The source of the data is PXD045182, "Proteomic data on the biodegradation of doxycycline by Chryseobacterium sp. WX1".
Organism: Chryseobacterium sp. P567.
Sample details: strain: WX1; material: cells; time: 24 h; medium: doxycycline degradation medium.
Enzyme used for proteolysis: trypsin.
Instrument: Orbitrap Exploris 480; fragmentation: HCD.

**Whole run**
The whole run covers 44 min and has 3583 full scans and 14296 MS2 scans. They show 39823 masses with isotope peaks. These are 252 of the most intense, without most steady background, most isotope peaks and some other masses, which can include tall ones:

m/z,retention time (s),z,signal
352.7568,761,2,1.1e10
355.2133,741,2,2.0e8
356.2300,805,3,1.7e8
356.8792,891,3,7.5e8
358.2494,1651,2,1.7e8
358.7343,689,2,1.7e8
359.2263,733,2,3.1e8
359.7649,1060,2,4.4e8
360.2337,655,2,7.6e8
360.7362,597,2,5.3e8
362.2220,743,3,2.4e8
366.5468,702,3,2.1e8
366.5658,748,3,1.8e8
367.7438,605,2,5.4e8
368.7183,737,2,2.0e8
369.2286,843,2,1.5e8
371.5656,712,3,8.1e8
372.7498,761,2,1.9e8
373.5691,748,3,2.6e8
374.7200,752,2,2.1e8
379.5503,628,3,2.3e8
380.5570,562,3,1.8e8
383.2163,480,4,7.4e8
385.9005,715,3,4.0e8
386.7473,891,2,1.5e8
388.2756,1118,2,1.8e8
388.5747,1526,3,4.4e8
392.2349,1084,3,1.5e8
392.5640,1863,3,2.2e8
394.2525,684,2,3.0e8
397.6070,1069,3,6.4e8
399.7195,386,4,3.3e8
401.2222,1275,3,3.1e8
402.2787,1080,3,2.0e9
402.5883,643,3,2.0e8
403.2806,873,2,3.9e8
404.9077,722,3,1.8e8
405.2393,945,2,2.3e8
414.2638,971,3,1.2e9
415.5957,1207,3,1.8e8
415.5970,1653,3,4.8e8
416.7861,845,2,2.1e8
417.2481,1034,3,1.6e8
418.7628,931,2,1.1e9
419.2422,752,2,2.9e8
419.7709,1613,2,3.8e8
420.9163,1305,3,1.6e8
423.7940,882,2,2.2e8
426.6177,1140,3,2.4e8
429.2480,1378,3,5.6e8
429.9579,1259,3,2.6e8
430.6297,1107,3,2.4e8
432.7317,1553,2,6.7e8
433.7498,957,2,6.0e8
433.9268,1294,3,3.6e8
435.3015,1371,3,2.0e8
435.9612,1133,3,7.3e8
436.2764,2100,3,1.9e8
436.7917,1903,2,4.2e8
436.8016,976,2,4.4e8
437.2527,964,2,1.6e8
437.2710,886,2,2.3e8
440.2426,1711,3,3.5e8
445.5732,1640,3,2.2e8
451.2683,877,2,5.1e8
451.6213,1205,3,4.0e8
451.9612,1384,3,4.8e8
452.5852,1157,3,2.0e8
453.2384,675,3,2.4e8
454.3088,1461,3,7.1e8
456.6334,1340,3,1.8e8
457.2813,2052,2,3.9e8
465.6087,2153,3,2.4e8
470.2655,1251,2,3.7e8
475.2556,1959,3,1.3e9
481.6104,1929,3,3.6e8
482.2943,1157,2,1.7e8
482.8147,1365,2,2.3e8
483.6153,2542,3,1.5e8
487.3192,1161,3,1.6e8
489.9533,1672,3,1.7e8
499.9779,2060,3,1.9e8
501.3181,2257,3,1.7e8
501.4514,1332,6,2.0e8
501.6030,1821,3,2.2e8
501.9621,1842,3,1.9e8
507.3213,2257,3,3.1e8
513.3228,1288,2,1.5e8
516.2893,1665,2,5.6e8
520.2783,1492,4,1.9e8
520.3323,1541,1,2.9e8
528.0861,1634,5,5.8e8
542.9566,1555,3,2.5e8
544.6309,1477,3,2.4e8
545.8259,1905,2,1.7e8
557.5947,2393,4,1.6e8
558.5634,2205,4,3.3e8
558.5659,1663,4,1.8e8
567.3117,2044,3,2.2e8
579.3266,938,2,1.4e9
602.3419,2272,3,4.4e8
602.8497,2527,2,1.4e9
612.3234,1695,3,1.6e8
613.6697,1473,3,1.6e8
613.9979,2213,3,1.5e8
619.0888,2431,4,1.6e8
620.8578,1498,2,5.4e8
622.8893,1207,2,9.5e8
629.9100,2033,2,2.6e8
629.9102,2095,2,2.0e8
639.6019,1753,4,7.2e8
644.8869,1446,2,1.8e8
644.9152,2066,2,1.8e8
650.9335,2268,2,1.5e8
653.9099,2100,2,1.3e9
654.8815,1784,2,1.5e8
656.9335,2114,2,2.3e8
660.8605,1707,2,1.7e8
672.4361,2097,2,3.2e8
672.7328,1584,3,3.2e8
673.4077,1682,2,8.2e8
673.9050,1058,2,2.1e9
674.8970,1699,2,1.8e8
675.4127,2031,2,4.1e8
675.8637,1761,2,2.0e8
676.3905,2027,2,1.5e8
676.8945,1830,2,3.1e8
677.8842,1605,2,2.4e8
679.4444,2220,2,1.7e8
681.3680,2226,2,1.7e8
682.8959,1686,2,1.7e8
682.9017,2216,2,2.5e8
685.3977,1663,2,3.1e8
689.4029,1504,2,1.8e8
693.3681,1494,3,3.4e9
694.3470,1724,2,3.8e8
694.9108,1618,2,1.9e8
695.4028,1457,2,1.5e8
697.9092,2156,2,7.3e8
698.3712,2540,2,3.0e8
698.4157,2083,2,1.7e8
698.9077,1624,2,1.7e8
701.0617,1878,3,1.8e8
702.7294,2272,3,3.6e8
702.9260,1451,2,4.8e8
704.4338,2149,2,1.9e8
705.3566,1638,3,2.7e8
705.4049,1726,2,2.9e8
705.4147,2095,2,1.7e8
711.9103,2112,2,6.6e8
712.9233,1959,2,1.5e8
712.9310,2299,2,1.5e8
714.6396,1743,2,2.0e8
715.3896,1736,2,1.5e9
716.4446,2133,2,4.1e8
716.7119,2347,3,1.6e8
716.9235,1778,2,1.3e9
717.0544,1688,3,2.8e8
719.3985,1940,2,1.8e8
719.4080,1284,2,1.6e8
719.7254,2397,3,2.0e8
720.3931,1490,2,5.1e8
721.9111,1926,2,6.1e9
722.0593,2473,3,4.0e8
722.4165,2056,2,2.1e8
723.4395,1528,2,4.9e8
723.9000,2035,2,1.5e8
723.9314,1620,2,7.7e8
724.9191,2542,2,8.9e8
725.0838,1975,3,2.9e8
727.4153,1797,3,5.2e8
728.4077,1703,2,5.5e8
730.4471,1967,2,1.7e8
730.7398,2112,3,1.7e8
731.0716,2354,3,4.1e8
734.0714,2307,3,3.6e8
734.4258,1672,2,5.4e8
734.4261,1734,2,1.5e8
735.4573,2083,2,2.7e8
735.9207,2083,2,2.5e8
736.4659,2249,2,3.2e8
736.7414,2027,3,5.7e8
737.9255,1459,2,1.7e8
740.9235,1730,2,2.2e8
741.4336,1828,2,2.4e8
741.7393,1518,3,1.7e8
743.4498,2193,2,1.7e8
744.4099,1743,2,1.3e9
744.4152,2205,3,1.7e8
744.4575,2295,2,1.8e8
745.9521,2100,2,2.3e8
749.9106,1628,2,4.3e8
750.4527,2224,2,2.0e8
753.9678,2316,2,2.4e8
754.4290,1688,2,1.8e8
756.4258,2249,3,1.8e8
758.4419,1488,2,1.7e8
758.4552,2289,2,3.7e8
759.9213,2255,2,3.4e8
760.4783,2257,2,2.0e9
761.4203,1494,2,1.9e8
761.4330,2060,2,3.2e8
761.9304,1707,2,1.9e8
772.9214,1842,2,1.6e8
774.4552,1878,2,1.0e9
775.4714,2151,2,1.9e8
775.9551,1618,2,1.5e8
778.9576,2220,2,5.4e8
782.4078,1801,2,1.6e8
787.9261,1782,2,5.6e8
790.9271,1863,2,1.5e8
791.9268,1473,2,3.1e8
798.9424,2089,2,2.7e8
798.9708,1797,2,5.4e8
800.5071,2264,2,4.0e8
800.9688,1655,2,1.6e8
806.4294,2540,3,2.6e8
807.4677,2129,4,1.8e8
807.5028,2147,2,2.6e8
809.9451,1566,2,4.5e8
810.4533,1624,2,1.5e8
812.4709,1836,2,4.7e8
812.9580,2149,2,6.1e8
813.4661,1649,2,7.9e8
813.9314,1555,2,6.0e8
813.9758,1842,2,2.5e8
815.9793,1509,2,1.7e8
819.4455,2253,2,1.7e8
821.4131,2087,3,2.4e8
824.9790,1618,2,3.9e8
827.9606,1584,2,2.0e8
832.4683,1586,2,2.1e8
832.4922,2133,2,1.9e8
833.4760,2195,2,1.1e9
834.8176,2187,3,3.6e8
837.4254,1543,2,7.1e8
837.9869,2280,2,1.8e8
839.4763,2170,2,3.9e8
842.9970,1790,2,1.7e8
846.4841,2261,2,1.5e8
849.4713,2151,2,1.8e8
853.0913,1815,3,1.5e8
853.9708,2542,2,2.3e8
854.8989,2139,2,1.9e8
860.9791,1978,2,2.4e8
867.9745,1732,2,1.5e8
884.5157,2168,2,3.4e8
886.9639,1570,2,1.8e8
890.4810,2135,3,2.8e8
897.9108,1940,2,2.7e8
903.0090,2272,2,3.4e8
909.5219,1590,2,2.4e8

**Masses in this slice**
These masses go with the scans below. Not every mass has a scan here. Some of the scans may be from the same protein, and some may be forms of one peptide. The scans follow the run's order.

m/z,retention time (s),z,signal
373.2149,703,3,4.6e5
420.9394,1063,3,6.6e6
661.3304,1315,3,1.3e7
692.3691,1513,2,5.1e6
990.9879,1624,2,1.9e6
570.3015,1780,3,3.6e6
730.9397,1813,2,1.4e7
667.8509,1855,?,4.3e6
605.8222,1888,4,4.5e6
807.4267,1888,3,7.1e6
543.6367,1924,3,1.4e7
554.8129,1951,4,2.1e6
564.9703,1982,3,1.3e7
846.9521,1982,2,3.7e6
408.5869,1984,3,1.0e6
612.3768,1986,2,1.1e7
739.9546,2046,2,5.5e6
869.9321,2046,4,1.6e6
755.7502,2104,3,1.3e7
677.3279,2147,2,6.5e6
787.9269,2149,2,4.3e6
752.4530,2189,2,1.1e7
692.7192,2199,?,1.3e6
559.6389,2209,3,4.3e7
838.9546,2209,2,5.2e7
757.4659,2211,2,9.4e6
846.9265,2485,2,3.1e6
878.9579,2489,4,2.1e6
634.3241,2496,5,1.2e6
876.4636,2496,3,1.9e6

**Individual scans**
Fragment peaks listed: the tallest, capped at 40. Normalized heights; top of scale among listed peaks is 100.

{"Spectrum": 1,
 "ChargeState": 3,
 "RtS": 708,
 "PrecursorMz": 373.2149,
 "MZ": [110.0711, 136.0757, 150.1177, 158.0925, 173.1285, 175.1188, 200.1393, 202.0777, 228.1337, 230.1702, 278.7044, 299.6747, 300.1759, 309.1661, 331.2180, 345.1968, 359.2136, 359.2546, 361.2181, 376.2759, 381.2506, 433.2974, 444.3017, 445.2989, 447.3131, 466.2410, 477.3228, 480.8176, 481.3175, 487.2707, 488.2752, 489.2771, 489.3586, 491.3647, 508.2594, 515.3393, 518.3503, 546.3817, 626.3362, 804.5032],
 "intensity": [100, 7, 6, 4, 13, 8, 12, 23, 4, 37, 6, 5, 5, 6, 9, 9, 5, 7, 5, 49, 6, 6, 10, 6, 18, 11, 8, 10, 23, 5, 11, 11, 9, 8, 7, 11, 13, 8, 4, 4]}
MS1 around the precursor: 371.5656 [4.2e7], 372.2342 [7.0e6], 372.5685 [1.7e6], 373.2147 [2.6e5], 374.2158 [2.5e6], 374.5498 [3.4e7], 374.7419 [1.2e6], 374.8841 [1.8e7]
Proposed sequence: [+229.1629]-TIAHYQR
Assignment confidence: 0.90
What each peak is: 110.0711 = immonium H | 230.1702 = cleaved tag | 515.3393 = b3 | 466.2410 = y3 | 444.3017 = b2 | 331.2180 = b1 | 175.1188 = y1 | 136.0757 = immonium Y | 158.0925 = y1-NH3

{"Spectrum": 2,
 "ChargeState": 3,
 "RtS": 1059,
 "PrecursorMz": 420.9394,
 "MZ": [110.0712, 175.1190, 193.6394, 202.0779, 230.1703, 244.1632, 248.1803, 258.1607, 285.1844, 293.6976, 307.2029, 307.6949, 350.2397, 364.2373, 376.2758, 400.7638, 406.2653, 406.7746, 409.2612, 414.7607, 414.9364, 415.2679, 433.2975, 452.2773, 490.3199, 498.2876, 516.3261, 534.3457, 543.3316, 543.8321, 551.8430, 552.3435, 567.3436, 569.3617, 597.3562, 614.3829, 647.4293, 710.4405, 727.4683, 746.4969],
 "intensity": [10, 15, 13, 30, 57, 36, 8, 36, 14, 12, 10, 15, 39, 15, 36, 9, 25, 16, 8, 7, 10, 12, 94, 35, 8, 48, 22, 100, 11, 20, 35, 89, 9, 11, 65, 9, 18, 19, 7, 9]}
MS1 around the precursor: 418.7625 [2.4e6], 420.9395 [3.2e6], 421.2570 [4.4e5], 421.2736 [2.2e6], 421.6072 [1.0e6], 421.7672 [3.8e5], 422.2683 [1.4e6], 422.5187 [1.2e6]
Proposed sequence: [+229.1629]-REVLTGK[+229.1629]
Assignment confidence: 0.99
What each peak is: 534.3457 = y3 | 433.2975 = y2 | 597.3562 = b3-NH3 | 230.1703 = cleaved tag | 498.2876 = b2-NH3 | 258.1607 = b2^2+ | 376.2758 = y1 | 710.4405 = b4-NH3 | 647.4293 = y4 | 307.6949 = b3^2+ | 364.2373 = b4^2+ | 193.6394 = b1^2+ | 415.2679 = p-NH3^3+ | 414.9364 = p-H2O^3+ | 746.4969 = y5 | 614.3829 = b3 | 727.4683 = b4 | 414.7607 = b5^2+

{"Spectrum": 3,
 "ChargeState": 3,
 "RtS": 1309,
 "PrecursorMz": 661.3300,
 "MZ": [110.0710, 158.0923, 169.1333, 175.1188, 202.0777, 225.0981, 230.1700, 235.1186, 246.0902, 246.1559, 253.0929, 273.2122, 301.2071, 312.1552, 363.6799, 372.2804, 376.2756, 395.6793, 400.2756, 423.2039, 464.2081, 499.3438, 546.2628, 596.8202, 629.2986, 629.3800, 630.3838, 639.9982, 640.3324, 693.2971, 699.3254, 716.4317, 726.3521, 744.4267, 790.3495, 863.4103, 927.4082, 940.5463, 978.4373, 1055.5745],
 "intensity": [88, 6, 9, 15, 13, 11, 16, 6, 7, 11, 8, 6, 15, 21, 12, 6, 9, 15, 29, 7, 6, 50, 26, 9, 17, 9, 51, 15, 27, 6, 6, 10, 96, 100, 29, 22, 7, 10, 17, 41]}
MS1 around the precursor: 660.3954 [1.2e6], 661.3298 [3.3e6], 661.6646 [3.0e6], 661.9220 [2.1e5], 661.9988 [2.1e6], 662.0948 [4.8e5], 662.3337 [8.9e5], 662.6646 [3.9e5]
Proposed sequence: [+229.1629]-AVVMNPVDHPM[+15.9949]GGGE[+14.0157]GR
Assignment confidence: 0.90
What each peak is: 744.4267 = b5 | 726.3521 = y8-CH4SO | 110.0710 = immonium H | 630.3838 = b4 | 499.3438 = b3 | 1055.5745 = b8 | 400.2756 = b2 | 790.3495 = y8 | 640.3324 = p-CH4SO^3+ isotope | 546.2628 = y6 | 863.4103 = y9-CH4SO | 312.1552 = int(PVD) | 978.4373 = y10-CH4SO | 629.2986 = y7-CH4SO | 230.1700 = cleaved tag | 175.1188 = y1 | 395.6793 = y8^2+ | 639.9982 = p-CH4SO^3+ | 301.2071 = b1 | 363.6799 = y8-CH4SO^2+ | 225.0981 = int(DH-CO) | 940.5463 = b7 | 716.4317 = a5 | 596.8202 = b9^2+ | 253.0929 = int(DH) | 927.4082 = y9 | 246.0902 = int(MN) | 464.2081 = y9^2+ | 693.2971 = y7 | 235.1186 = int(HP) | 158.0923 = y1-NH3 | 372.2804 = a2 | 273.2122 = a1

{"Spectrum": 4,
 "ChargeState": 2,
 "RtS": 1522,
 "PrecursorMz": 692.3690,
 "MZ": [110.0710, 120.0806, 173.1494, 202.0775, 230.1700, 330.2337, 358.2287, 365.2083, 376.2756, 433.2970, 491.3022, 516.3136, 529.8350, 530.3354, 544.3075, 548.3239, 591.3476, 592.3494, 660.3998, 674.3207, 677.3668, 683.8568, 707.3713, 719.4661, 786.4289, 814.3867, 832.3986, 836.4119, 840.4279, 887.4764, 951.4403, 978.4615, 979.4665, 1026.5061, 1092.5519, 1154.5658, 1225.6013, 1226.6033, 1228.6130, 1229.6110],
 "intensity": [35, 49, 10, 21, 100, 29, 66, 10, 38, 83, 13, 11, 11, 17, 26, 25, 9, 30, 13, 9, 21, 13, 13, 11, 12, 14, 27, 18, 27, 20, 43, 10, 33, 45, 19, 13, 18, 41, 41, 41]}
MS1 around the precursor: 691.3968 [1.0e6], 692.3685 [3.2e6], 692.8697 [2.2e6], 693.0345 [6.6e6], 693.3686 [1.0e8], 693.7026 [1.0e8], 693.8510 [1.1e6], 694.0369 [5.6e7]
Proposed sequence: [+229.1629]-QWYEDGK[+229.1629]
Assignment confidence: 0.99
What each peak is: 230.1700 = cleaved tag | 433.2970 = y2 | 358.2287 = b1 | 1026.5061 = y6 | 951.4403 = b5 | 376.2756 = y1 | 330.2337 = a1 | 840.4279 = y5 | 544.3075 = b2 | 548.3239 = y3 | 677.3668 = y4 | 836.4119 = b4 | 683.8568 = p-NH3^2+ | 707.3713 = b3 | 516.3136 = a2

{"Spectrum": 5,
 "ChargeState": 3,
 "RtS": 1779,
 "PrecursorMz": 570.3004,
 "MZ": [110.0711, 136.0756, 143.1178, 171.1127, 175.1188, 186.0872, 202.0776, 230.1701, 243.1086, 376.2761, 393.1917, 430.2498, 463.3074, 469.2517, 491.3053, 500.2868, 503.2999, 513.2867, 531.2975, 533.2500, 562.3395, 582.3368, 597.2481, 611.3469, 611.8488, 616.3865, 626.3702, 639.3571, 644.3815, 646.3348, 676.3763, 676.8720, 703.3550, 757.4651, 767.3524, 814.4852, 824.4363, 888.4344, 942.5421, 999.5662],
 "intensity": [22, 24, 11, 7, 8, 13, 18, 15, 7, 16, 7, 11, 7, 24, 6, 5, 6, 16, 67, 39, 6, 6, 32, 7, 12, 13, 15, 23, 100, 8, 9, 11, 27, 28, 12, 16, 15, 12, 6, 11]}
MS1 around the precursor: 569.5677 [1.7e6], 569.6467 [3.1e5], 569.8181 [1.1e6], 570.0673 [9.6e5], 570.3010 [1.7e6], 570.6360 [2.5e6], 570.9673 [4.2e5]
Proposed sequence: [+229.1629]-EATILGQGIGM[+15.9949]AM[+15.9949]R
Assignment confidence: 0.99
What each peak is: 644.3815 = b4 | 531.2975 = b3 | 533.2500 = y5-CH4SO | 597.2481 = y5 | 757.4651 = b5 | 703.3550 = y7-CH4SO | 513.2867 = b3-H2O | 814.4852 = b6 | 230.1701 = cleaved tag | 626.3702 = b4-H2O | 186.0872 = int(GQ) | 616.3865 = a4 | 888.4344 = y9-CH4SO | 767.3524 = y7 | 430.2498 = b2 | 143.1178 = int(LG-CO) | 999.5662 = b8 | 175.1188 = y1 | 646.3348 = y6-CH4SO | 393.1917 = y3 | 243.1086 = int(GQG) | 171.1127 = int(LG) | 942.5421 = b7 | 503.2999 = a3

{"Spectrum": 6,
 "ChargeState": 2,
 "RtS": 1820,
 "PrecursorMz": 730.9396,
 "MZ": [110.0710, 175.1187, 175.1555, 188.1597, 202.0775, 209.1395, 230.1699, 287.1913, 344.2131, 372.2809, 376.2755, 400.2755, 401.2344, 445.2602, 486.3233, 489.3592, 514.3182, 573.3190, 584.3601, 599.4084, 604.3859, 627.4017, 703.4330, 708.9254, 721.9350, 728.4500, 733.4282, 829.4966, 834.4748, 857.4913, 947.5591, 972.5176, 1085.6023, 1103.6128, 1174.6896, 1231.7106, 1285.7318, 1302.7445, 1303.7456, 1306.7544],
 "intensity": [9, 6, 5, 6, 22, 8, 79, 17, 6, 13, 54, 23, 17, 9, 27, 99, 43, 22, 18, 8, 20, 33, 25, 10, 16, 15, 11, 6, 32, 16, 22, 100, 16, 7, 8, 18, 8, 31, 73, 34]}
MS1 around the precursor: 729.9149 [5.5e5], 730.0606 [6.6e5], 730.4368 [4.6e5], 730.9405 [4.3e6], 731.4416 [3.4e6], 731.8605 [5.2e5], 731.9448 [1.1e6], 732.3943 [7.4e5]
Proposed sequence: [+229.1629]-GGGIITEDIK[+229.1629]
Assignment confidence: 0.99
What each peak is: 972.5176 = b8 | 489.3592 = y2 | 230.1699 = cleaved tag | 376.2755 = y1 | 514.3182 = b4 | 627.4017 = b5 | 834.4748 = y5 | 486.3233 = a4 | 947.5591 = y6 | 604.3859 = y3 | 287.1913 = b1 | 401.2344 = b3 | 857.4913 = b7 | 721.9350 = p-H2O^2+ | 1085.6023 = b9 | 728.4500 = b6 | 733.4282 = y4 | 1174.6896 = y9 | 599.4084 = a5 | 344.2131 = b2 | 829.4966 = a7

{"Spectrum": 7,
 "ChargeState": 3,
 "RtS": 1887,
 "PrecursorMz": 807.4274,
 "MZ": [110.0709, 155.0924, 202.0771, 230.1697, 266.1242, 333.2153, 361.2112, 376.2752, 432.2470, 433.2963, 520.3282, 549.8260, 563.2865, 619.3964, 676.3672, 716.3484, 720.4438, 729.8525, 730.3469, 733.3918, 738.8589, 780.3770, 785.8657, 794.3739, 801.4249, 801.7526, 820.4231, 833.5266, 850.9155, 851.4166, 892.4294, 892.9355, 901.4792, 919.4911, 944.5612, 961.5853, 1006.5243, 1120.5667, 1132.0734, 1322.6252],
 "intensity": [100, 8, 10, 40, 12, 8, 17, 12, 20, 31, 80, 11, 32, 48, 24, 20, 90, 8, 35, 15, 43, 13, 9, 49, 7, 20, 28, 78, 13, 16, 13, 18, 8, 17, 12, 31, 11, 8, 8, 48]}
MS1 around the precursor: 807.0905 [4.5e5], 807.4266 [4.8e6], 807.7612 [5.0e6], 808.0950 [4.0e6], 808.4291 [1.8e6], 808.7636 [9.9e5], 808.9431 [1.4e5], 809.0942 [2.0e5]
Proposed sequence: [+229.1629]-MAMIGSVSNSDHQLTVSGK[+229.1629]
Assignment confidence: 0.99
What each peak is: 110.0709 = immonium H | 720.4438 = y5 | 520.3282 = y3 | 833.5266 = y6 | 794.3739 = b13^2+ | 1322.6252 = b11 | 619.3964 = y4 | 230.1697 = cleaved tag | 730.3469 = b12^2+ | 563.2865 = b3 | 433.2963 = y2 | 961.5853 = y7 | 820.4231 = b6 | 676.3672 = b4 | 432.2470 = b2 | 801.7526 = p-NH3^3+ | 892.9355 = b15-NH3^2+ | 919.4911 = b7 | 361.2112 = b1 | 851.4166 = b14^2+ isotope | 733.3918 = b5 | 892.4294 = b15-H2O^2+ | 850.9155 = b14^2+ | 266.1242 = int(HQ) | 944.5612 = y7-NH3 | 376.2752 = y1 | 1006.5243 = b8 | 549.8260 = y8^2+ | 785.8657 = b13-NH3^2+ | 901.4792 = b7-H2O | 1120.5667 = b9 | 333.2153 = a1 | 801.4249 = p-H2O^3+

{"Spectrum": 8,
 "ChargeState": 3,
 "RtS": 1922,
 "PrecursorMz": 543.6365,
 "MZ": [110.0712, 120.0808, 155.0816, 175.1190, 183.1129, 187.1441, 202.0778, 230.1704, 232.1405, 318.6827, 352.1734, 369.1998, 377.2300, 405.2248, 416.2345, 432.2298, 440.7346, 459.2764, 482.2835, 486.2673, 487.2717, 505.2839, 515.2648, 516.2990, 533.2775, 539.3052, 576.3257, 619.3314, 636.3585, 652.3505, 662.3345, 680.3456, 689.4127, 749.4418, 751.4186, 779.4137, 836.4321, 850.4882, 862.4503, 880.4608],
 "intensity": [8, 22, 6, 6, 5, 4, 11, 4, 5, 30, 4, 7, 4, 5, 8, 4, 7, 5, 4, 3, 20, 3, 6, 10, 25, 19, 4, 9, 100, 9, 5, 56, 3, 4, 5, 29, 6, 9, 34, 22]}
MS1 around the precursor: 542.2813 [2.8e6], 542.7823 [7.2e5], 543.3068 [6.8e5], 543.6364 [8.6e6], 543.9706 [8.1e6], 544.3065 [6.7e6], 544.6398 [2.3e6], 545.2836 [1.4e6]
Proposed sequence: [+229.1629]-DSTFVTIPGLHGR
Assignment confidence: 0.99
What each peak is: 636.3585 = y6 | 680.3456 = b4 | 862.4503 = b6-H2O | 318.6827 = y6^2+ | 779.4137 = b5 | 533.2775 = b3 | 880.4608 = b6 | 120.0808 = immonium F | 539.3052 = y5 | 619.3314 = y6-NH3 | 850.4882 = y8 | 652.3505 = a4 | 110.0712 = immonium H | 369.1998 = y3 | 175.1190 = y1 | 515.2648 = b3-H2O | 155.0816 = int(PG) | 232.1405 = y2 | 751.4186 = a5 | 662.3345 = b4-H2O | 405.2248 = int(PGLH) | 352.1734 = y3-NH3 | 749.4418 = y7 | 230.1704 = cleaved tag | 482.2835 = y4 | 432.2298 = b2 | 505.2839 = a3

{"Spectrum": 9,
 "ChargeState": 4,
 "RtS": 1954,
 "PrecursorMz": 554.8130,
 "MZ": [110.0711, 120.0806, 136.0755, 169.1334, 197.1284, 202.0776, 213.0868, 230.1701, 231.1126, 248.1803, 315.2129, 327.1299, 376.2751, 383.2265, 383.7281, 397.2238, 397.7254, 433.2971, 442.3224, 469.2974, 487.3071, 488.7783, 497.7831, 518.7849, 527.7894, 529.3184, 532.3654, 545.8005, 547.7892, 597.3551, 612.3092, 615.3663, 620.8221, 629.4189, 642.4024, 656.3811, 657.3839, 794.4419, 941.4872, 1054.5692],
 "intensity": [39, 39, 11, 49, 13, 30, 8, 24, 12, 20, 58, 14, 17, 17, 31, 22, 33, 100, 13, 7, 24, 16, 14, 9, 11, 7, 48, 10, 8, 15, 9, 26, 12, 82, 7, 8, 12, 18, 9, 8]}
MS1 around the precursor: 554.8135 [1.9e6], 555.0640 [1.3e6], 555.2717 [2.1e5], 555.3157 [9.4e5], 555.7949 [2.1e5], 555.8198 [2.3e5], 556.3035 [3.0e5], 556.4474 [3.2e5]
Proposed sequence: EK[+229.1629]QPDNLGEFTVPVGK[+229.1629]
Assignment confidence: 0.99
What each peak is: 433.2971 = y2 | 629.4189 = y4 | 315.2129 = y4^2+ | 169.1334 = int(VP-CO) | 532.3654 = y3 | 120.0806 = immonium F | 615.3663 = b3 | 230.1701 = cleaved tag | 487.3071 = b2 | 376.2751 = y1 | 597.3551 = b3-H2O | 327.1299 = int(PDN) | 197.1284 = int(VP) | 620.8221 = b9^2+ | 527.7894 = b7^2+ | 941.4872 = b6 | 518.7849 = b7-H2O^2+ | 612.3092 = b9-NH3^2+ | 213.0868 = int(PD) | 547.7892 = b8-NH3^2+ | 1054.5692 = b7 | 469.2974 = b2-H2O

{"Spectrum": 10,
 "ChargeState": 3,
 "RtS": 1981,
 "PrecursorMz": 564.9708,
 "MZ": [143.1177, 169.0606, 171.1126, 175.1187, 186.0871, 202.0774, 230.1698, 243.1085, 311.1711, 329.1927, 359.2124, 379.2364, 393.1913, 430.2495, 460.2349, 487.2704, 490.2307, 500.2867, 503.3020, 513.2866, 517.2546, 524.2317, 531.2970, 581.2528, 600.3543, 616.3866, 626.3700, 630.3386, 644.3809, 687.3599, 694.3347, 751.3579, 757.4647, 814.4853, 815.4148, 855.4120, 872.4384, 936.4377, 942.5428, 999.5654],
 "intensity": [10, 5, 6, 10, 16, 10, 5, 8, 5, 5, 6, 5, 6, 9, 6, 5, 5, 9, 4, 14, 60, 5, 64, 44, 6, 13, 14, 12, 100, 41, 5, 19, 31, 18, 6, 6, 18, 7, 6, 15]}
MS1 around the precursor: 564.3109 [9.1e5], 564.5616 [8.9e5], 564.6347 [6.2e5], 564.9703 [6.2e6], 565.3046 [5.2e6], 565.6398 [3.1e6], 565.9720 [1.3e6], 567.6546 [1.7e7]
Compared with scan 5, this peptide measures about 15.99 Da lighter. Shared peaks include that scan's b3, b4, b5, b6, b7, b8, y1 and y3. Shifted by that mass: that scan's y5 to 581.2528, y7 to 751.3579.
Proposed sequence: [+229.1629]-EATILGQGIGMAM[+15.9949]R
Assignment confidence: 0.95
What each peak is: 644.3809 = b4 | 531.2970 = b3 | 517.2546 = y5-CH4SO | 581.2528 = y5 | 687.3599 = y7-CH4SO | 757.4647 = b5 | 751.3579 = y7 | 814.4853 = b6 | 872.4384 = y9-CH4SO | 186.0871 = int(GQ) | 999.5654 = b8 | 513.2866 = b3-H2O | 626.3700 = b4-H2O | 616.3866 = a4 | 630.3386 = y6-CH4SO | 143.1177 = int(LG-CO) | 175.1187 = y1 | 430.2495 = b2 | 243.1085 = int(GQG) | 936.4377 = y9 | 393.1913 = y3 | 171.1126 = int(LG) | 460.2349 = y4-CH4SO | 942.5428 = b7 | 359.2124 = b1 | 815.4148 = y8-CH4SO | 524.2317 = y4 | 694.3347 = y6 | 329.1927 = y3-CH4SO | 230.1698 = cleaved tag | 503.3020 = a3

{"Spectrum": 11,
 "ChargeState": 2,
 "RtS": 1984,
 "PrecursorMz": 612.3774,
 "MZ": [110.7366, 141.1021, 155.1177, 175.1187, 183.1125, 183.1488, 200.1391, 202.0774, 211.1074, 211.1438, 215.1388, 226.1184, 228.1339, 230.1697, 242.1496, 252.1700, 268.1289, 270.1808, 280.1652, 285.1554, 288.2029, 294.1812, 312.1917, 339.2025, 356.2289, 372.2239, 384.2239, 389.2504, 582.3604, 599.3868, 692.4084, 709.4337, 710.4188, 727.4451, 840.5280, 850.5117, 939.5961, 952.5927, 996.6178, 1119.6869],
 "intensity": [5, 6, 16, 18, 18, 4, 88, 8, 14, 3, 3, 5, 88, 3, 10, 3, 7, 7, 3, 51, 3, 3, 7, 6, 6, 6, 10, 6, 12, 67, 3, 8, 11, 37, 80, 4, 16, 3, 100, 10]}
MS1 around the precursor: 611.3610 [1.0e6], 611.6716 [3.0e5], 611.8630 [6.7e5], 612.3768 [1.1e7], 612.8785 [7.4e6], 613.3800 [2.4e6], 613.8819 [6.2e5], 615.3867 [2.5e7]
Proposed sequence: NLGVIQPITLR
Assignment confidence: 0.99
What each peak is: 996.6178 = y9 | 200.1391 = a2 | 228.1339 = b2 | 840.5280 = y7 | 599.3868 = y5 | 285.1554 = b3 | 727.4451 = y6 | 175.1187 = y1 | 939.5961 = y8 | 211.1074 = b2-NH3 | 582.3604 = y5-NH3 | 710.4188 = y6-NH3 | 242.1496 = int(IQ) | 384.2239 = b4 | 709.4337 = y6-H2O | 268.1289 = b3-NH3 | 312.1917 = int(PIT) | 270.1808 = int(LGV) | 389.2504 = y3 | 339.2025 = int(IQP) | 356.2289 = a4 | 372.2239 = y3-NH3 | 226.1184 = int(QP) | 183.1488 = int(PI-CO) | 288.2029 = y2 | 215.1388 = int(IT) | 211.1438 = int(PI) | 294.1812 = int(PIT-H2O)

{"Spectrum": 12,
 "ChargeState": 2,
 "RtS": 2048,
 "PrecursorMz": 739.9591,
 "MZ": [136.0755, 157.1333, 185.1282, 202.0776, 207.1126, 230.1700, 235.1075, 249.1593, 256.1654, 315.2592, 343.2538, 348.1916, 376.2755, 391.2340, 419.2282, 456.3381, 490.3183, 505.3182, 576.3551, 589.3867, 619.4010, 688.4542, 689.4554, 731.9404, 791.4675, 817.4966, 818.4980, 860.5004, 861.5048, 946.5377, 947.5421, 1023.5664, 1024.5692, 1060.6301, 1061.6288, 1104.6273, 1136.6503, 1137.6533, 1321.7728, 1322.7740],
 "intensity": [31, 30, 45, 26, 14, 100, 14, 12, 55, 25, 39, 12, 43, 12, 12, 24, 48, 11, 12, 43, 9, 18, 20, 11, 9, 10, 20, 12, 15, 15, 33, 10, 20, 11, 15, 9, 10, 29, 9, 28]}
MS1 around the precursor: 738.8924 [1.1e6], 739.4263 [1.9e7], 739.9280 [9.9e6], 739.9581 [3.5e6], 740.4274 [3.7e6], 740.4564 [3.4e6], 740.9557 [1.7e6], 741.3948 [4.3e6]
Proposed sequence: [+229.1629]-ILYGNLAEK[+229.1629]
Assignment confidence: 0.90
What each peak is: 230.1700 = cleaved tag | 376.2755 = y1 | 343.2538 = b1 | 136.0755 = immonium Y | 315.2592 = a1 | 456.3381 = b2 | 860.5004 = y6 | 576.3551 = y3 | 505.3182 = y2 | 1023.5664 = y7 | 1136.6503 = y8 | 619.4010 = b3

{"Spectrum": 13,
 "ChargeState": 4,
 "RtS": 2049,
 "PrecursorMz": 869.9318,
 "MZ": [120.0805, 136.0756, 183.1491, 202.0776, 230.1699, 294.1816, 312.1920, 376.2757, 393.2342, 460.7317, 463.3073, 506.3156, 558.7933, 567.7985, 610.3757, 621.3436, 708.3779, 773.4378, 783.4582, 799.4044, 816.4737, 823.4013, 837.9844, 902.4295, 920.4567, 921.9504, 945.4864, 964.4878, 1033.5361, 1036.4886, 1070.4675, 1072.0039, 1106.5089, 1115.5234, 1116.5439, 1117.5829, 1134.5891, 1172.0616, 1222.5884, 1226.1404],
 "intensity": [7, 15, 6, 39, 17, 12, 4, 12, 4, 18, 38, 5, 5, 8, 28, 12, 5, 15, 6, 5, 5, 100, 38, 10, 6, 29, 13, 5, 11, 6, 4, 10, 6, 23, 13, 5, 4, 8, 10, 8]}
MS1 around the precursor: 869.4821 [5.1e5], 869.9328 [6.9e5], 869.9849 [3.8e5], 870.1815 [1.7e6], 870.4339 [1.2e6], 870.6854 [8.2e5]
Proposed sequence: [+229.1629]-YLDSDPLTISANDHRPAYASDGDYFSK[+229.1629]
Assignment confidence: 0.99
What each peak is: 823.4013 = b5 | 463.3073 = y2 | 921.9504 = y14^2+ | 610.3757 = y3 | 1115.5234 = y18^2+ | 230.1699 = cleaved tag | 136.0756 = immonium Y | 773.4378 = y4 | 945.4864 = y6 | 621.3436 = b3 | 294.1816 = int(PLT-H2O) | 376.2757 = y1 | 1033.5361 = b7 | 1222.5884 = y20^2+ | 1072.0039 = y17^2+ | 1172.0616 = y19^2+ | 120.0805 = immonium F | 1106.5089 = y18-H2O^2+ | 1036.4886 = y16^2+ | 920.4567 = b6 | 506.3156 = b2 | 708.3779 = b4 | 964.4878 = b15^2+ | 312.1920 = int(PLT) | 393.2342 = b1 | 1134.5891 = b8

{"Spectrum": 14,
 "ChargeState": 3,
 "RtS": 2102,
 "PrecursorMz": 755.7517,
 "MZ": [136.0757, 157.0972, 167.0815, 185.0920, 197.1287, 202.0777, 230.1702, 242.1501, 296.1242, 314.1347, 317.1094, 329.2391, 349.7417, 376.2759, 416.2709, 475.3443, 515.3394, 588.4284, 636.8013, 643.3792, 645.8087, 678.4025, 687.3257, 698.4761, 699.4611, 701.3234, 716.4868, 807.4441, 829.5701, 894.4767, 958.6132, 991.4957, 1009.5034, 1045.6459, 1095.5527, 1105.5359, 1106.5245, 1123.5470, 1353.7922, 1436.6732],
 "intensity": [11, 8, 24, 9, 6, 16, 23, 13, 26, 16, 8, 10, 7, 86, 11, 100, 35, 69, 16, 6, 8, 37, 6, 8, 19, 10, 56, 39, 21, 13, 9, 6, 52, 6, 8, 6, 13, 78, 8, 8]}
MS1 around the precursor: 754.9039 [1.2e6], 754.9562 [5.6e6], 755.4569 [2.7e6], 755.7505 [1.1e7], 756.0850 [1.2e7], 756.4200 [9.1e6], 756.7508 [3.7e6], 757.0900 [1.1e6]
Proposed sequence: [+229.1629]-VSVYESDNPSEIQLVK[+229.1629]
Assignment confidence: 0.99
What each peak is: 475.3443 = y2 | 376.2759 = y1 | 1123.5470 = b8 | 588.4284 = y3 | 716.4868 = y4 | 1009.5034 = b7 | 807.4441 = b5 | 678.4025 = b4 | 515.3394 = b3 | 296.1242 = int(PSE-H2O) | 167.0815 = int(PS-H2O) | 230.1702 = cleaved tag | 829.5701 = y5 | 699.4611 = y4-NH3 | 314.1347 = int(PSE) | 242.1501 = int(IQ) | 1106.5245 = b8-NH3 | 894.4767 = b6 | 136.0757 = immonium Y | 416.2709 = b2 | 329.2391 = b1 | 958.6132 = y6 | 185.0920 = int(PS) | 1436.6732 = b11 | 157.0972 = int(PS-CO) | 1095.5527 = a8 | 698.4761 = y4-H2O | 317.1094 = int(SDN) | 991.4957 = b7-H2O | 1045.6459 = y7 | 1105.5359 = b8-H2O

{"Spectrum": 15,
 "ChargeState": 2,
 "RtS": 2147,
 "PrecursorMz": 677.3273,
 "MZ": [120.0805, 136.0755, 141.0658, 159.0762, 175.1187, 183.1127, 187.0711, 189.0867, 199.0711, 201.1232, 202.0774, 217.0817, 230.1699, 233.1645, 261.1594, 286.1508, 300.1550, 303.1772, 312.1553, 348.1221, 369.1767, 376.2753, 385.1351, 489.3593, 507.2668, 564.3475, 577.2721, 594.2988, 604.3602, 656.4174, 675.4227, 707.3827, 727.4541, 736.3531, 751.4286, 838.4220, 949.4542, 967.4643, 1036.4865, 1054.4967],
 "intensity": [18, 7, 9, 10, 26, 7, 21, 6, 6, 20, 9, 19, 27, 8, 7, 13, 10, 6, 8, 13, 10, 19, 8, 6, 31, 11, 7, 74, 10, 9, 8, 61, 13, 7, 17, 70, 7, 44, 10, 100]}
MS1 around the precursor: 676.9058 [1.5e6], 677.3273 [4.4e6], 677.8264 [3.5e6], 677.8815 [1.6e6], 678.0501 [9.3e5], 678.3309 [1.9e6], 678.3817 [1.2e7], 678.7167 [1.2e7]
Proposed sequence: ADISEMLSGFQR
Assignment confidence: 0.99
What each peak is: 1054.4967 = y9 | 594.2988 = y5 | 838.4220 = y7 | 707.3827 = y6 | 967.4643 = y8 | 507.2668 = y4 | 175.1187 = y1 | 187.0711 = b2 | 201.1232 = int(IS) | 217.0817 = int(SE) | 120.0805 = immonium F | 286.1508 = y2-NH3 | 348.1221 = int(SEM) | 159.0762 = a2 | 369.1767 = b4-H2O | 1036.4865 = y9-H2O | 300.1550 = b3 | 183.1127 = int(IS-H2O) | 577.2721 = y5-NH3 | 949.4542 = y8-H2O | 303.1772 = y2 | 199.0711 = int(SE-H2O) | 189.0867 = int(SE-CO)

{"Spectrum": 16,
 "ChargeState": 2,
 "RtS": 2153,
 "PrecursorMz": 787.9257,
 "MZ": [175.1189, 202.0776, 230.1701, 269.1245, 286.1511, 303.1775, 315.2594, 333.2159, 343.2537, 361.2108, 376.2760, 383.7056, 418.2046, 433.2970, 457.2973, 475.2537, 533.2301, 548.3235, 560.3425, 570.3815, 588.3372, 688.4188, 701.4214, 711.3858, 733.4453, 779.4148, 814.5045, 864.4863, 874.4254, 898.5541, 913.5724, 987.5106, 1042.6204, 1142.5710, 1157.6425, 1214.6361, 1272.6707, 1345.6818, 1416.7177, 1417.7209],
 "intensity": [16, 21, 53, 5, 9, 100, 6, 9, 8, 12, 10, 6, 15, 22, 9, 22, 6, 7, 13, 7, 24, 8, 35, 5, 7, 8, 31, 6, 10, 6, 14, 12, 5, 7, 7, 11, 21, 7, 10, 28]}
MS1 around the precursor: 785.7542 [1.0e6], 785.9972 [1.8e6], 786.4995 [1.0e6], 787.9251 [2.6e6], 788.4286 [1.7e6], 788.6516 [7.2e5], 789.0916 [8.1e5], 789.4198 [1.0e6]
Proposed sequence: [+229.1629]-MNILLVEDDQR
Assignment confidence: 0.99
What each peak is: 303.1775 = y2 | 230.1701 = cleaved tag | 701.4214 = b4 | 814.5045 = b5 | 588.3372 = b3 | 475.2537 = b2 | 1272.6707 = b9 | 175.1189 = y1 | 418.2046 = y3 | 913.5724 = b6 | 560.3425 = a3 | 361.2108 = b1 | 987.5106 = y8 | 1214.6361 = y10 | 874.4254 = y7 | 286.1511 = y2-NH3 | 333.2159 = a1 | 779.4148 = p-NH3^2+ | 1157.6425 = b8 | 533.2301 = y4 | 1042.6204 = b7

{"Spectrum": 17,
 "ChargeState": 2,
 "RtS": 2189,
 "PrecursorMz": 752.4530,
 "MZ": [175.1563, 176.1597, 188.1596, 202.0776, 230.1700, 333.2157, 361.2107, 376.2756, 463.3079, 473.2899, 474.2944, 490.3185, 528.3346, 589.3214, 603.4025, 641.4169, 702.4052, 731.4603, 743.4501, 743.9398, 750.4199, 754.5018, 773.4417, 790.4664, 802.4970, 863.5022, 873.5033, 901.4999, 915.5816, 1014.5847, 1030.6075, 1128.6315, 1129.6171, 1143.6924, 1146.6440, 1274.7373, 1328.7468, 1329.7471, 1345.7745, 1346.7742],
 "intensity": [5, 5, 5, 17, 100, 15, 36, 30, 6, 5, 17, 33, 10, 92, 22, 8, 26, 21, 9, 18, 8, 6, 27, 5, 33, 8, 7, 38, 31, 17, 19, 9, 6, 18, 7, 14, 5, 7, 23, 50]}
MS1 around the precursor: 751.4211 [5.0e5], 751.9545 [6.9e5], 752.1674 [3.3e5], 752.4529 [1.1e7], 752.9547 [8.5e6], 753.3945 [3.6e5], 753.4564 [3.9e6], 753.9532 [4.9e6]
Proposed sequence: [+229.1629]-GLGAILSAESK[+229.1629]
Assignment confidence: 0.60
What each peak is: 230.1700 = cleaved tag | 376.2756 = y1 | 743.9398 = p-NH3^2+ | 528.3346 = b4 | 743.4501 = p-H2O^2+ | 750.4199 = y5 | 641.4169 = b5 | 863.5022 = y6 | 754.5018 = b6 | 463.3079 = y2

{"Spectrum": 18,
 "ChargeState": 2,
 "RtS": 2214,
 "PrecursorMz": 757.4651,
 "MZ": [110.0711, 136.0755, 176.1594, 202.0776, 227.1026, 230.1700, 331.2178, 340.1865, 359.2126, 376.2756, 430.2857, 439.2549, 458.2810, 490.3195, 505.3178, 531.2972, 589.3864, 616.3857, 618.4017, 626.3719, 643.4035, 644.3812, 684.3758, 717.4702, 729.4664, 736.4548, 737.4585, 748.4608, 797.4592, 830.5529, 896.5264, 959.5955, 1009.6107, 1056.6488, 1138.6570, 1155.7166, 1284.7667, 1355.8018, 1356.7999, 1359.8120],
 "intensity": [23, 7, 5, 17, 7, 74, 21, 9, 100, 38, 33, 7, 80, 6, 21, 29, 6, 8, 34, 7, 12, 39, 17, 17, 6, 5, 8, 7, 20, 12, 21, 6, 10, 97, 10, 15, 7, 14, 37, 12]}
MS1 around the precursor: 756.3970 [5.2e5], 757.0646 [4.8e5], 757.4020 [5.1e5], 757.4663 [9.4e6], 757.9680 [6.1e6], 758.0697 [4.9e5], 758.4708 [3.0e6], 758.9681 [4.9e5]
Proposed sequence: [+229.1629]-EVPQ[+0.9840]LVLEK[+229.1629]
Assignment confidence: 0.99
What each peak is: 359.2126 = b1 | 1056.6488 = y7 | 458.2810 = b2 | 230.1700 = cleaved tag | 376.2756 = y1 | 618.4017 = y3 | 430.2857 = a2 | 505.3178 = y2 | 896.5264 = b6 | 331.2178 = a1 | 797.4592 = b5 | 684.3758 = b4 | 717.4702 = y4 | 1155.7166 = y8 | 830.5529 = y5 | 1009.6107 = b7 | 1138.6570 = b8 | 340.1865 = int(PQ[+0.9840]L) | 227.1026 = int(PQ[+0.9840]) | 439.2549 = int(VPQ[+0.9840]L) | 748.4608 = p-H2O^2+ | 959.5955 = y6

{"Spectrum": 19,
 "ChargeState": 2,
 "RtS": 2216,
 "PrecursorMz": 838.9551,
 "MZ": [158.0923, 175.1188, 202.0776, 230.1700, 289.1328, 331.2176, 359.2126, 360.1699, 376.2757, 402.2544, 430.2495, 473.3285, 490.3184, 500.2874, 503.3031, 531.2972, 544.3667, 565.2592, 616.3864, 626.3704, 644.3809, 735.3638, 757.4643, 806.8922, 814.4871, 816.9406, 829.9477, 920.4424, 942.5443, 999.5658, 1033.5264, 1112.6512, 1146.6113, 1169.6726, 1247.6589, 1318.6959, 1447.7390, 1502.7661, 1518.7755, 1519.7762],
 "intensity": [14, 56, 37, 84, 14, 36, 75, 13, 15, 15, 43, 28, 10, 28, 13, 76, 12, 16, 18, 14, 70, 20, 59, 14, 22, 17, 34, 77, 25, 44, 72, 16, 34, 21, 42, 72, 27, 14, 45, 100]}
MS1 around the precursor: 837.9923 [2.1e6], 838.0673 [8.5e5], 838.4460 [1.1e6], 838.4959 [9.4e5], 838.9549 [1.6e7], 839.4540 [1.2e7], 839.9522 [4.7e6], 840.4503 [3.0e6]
Relative to scan 10, this peptide measures about 15.99 Da lighter. Recurring here: scan 10's b2, b3, b4, b5, b6, b7, b8 and y1. Moved by the same mass: scan 10's y5 to 565.2592, y7 to 735.3638, y9 to 920.4424.
Proposed sequence: [+229.1629]-EATILGQGIGMAMR
Assignment confidence: 0.99
What each peak is: 230.1700 = cleaved tag | 920.4424 = y9 | 531.2972 = b3 | 359.2126 = b1 | 1033.5264 = y10 | 1318.6959 = y13 | 644.3809 = b4 | 757.4643 = b5 | 175.1188 = y1 | 999.5658 = b8 | 430.2495 = b2 | 1247.6589 = y12 | 331.2176 = a1 | 1146.6113 = y11 | 829.9477 = p-H2O^2+ | 942.5443 = b7 | 814.4871 = b6 | 1169.6726 = b10 | 735.3638 = y7 | 616.3864 = a4 | 1112.6512 = b9 | 565.2592 = y5 | 402.2544 = a2 | 158.0923 = y1-NH3 | 289.1328 = y2-NH3 | 626.3704 = b4-H2O | 503.3031 = a3 | 360.1699 = y3-NH3

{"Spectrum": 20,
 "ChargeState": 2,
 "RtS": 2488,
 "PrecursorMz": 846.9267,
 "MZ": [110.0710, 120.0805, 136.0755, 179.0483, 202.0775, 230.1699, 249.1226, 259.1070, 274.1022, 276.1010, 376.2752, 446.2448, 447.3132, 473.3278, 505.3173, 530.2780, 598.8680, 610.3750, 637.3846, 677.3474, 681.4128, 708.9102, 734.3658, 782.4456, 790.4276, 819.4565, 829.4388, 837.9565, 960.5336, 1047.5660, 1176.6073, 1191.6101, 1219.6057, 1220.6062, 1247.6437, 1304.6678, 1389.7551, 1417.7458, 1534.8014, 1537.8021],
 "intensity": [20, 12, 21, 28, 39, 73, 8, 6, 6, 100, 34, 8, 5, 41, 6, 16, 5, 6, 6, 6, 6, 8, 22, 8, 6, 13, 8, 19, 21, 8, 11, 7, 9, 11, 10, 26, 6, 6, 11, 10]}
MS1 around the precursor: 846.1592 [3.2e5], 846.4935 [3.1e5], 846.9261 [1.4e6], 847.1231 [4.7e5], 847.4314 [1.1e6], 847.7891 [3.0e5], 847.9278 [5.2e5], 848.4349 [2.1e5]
Proposed sequence: [+229.1629]-GQDFGLLSEAGLPC[+57.0215]
Assignment confidence: 0.99
What each peak is: 276.1010 = y2 | 230.1699 = cleaved tag | 179.0483 = y1 | 1304.6678 = b11 | 734.3658 = b5 | 960.5336 = b7 | 530.2780 = b3 | 120.0805 = immonium F | 1176.6073 = b9 | 1247.6437 = b10 | 1047.5660 = b8 | 829.4388 = b6-H2O | 677.3474 = b4 | 1417.7458 = b12 | 1389.7551 = a12

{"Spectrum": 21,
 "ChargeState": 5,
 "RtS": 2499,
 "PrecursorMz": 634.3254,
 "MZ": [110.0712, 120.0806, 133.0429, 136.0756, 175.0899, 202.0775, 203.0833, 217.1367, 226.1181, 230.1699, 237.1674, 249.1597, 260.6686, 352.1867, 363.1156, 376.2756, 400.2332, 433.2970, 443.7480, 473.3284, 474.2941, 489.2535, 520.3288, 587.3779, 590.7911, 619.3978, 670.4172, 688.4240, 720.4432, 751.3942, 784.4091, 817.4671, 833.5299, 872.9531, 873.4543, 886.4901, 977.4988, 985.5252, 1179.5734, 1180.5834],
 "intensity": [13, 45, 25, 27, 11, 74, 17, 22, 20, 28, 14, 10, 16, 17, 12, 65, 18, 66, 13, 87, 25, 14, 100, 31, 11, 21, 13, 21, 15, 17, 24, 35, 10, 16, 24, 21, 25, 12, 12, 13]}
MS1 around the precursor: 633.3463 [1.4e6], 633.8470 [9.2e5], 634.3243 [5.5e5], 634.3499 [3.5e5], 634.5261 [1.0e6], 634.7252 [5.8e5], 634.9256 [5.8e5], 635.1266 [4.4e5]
Against scan 7, the neutral mass is about 747.33 Da heavier. Recurring here: scan 7's y1, y2, y3, y4, y5 and y6. Moved by the same mass: scan 7's b2 to 1179.5734 (b8 here).
Proposed sequence: [+229.1629]-MILTEC[+57.0215]MAMIGSVSNSDHQLTVSGK[+229.1629]
Assignment confidence: 0.99
What each peak is: 520.3288 = y3 | 433.2970 = y2 | 376.2756 = y1 | 817.4671 = b5 | 587.3779 = b3 | 230.1699 = cleaved tag | 133.0429 = immonium C(cam) | 474.2941 = b2 | 977.4988 = b6 | 873.4543 = y15^2+ isotope | 688.4240 = b4 | 619.3978 = y4 | 751.3942 = y12^2+ | 203.0833 = int(MA) | 872.9531 = y15^2+ | 260.6686 = y3^2+ | 720.4432 = y5 | 1180.5834 = b8 isotope | 670.4172 = b4-H2O | 110.0712 = immonium H | 1179.5734 = b8 | 363.1156 = int(C[+57.0215]MA) | 175.0899 = int(MA-CO) | 833.5299 = y6

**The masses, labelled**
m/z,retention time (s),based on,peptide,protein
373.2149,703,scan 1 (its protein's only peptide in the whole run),[+229.1629]-TIAHYQR,pncB (rests on one peptide)
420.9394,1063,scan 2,[+229.1629]-REVLTGK[+229.1629],Transketolase (A0A411DMD5)
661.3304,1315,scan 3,[+229.1629]-AVVMNPVDHPM[+15.9949]GGGE[+14.0157]GR,rplB
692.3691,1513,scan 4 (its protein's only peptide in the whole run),[+229.1629]-QWYEDGK[+229.1629],a variant or close relative of Proline-specific endopeptidase (A0A411DRD6) (rests on one peptide)
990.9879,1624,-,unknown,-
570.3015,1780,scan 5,[+229.1629]-EATILGQGIGM[+15.9949]AM[+15.9949]R,Transketolase (A0A411DMD5)
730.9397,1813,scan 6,[+229.1629]-GGGIITEDIK[+229.1629],ftsA
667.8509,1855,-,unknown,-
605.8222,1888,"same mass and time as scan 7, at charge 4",[+229.1629]-MAMIGSVSNSDHQLTVSGK[+229.1629],rplB
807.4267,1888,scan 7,[+229.1629]-MAMIGSVSNSDHQLTVSGK[+229.1629],rplB
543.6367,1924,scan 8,[+229.1629]-DSTFVTIPGLHGR,ftsA
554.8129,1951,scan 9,EK[+229.1629]QPDNLGEFTVPVGK[+229.1629],Transketolase (A0A411DMD5)
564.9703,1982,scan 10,[+229.1629]-EATILGQGIGMAM[+15.9949]R,Transketolase (A0A411DMD5)
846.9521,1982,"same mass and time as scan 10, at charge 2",[+229.1629]-EATILGQGIGMAM[+15.9949]R,Transketolase (A0A411DMD5)
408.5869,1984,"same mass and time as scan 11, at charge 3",NLGVIQPITLR,ParB/RepB/Spo0J family partition protein (A0A5R9PPI8)
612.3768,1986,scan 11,NLGVIQPITLR,ParB/RepB/Spo0J family partition protein (A0A5R9PPI8)
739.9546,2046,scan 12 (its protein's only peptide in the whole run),[+229.1629]-ILYGNLAEK[+229.1629],ilvD (rests on one peptide)
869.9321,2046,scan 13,[+229.1629]-YLDSDPLTISANDHRPAYASDGDYFSK[+229.1629],Transketolase (A0A411DMD5)
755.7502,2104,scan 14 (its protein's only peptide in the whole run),[+229.1629]-VSVYESDNPSEIQLVK[+229.1629],DUF2007 domain-containing protein (A0A411DTK8) (rests on one peptide)
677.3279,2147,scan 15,ADISEMLSGFQR,Transketolase (A0A411DMD5)
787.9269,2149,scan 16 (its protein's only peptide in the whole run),[+229.1629]-MNILLVEDDQR,DNA-binding response regulator (A0AAD0YVZ9) (rests on one peptide)
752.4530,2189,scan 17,[+229.1629]-GLGAILSAESK[+229.1629] (uncertain),"ParB/RepB/Spo0J family partition protein (A0A5R9PPI8), if the peptide is right"
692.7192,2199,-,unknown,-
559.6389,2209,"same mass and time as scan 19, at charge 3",[+229.1629]-EATILGQGIGMAMR,Transketolase (A0A411DMD5)
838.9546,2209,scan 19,[+229.1629]-EATILGQGIGMAMR,Transketolase (A0A411DMD5)
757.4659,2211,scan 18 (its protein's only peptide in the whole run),[+229.1629]-EVPQ[+0.9840]LVLEK[+229.1629],Alpha/beta hydrolase (A0A411DQN1) (rests on one peptide)
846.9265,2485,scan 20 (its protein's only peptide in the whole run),[+229.1629]-GQDFGLLSEAGLPC[+57.0215],SAM-dependent methyltransferase (A0AAD0YRS7) (rests on one peptide)
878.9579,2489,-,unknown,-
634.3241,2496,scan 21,[+229.1629]-MILTEC[+57.0215]MAMIGSVSNSDHQLTVSGK[+229.1629],rplB
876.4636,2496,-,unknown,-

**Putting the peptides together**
- Scans 2, 5, 9, 10, 13, 15 and 19: 5 peptides of Transketolase (EU348_10100, A0A411DMD5, Chryseobacterium indologenes). These scans cover residues 39-45, 231-242, 532-545, 652-667 and 758-784 of its 810 residues.
- Scans 3, 7 and 21: 3 peptides of Large ribosomal subunit protein uL2 (rplB, A0A1N7MVM2, Chryseobacterium gambrini). These scans cover residues 183-207 and 222-238 of its 273 residues.
- Scans 6 and 8: 2 peptides of Cell division protein FtsA (ftsA, A0A411DSB3, Chryseobacterium indologenes). These scans cover residues 234-243 and 270-282 of its 461 residues.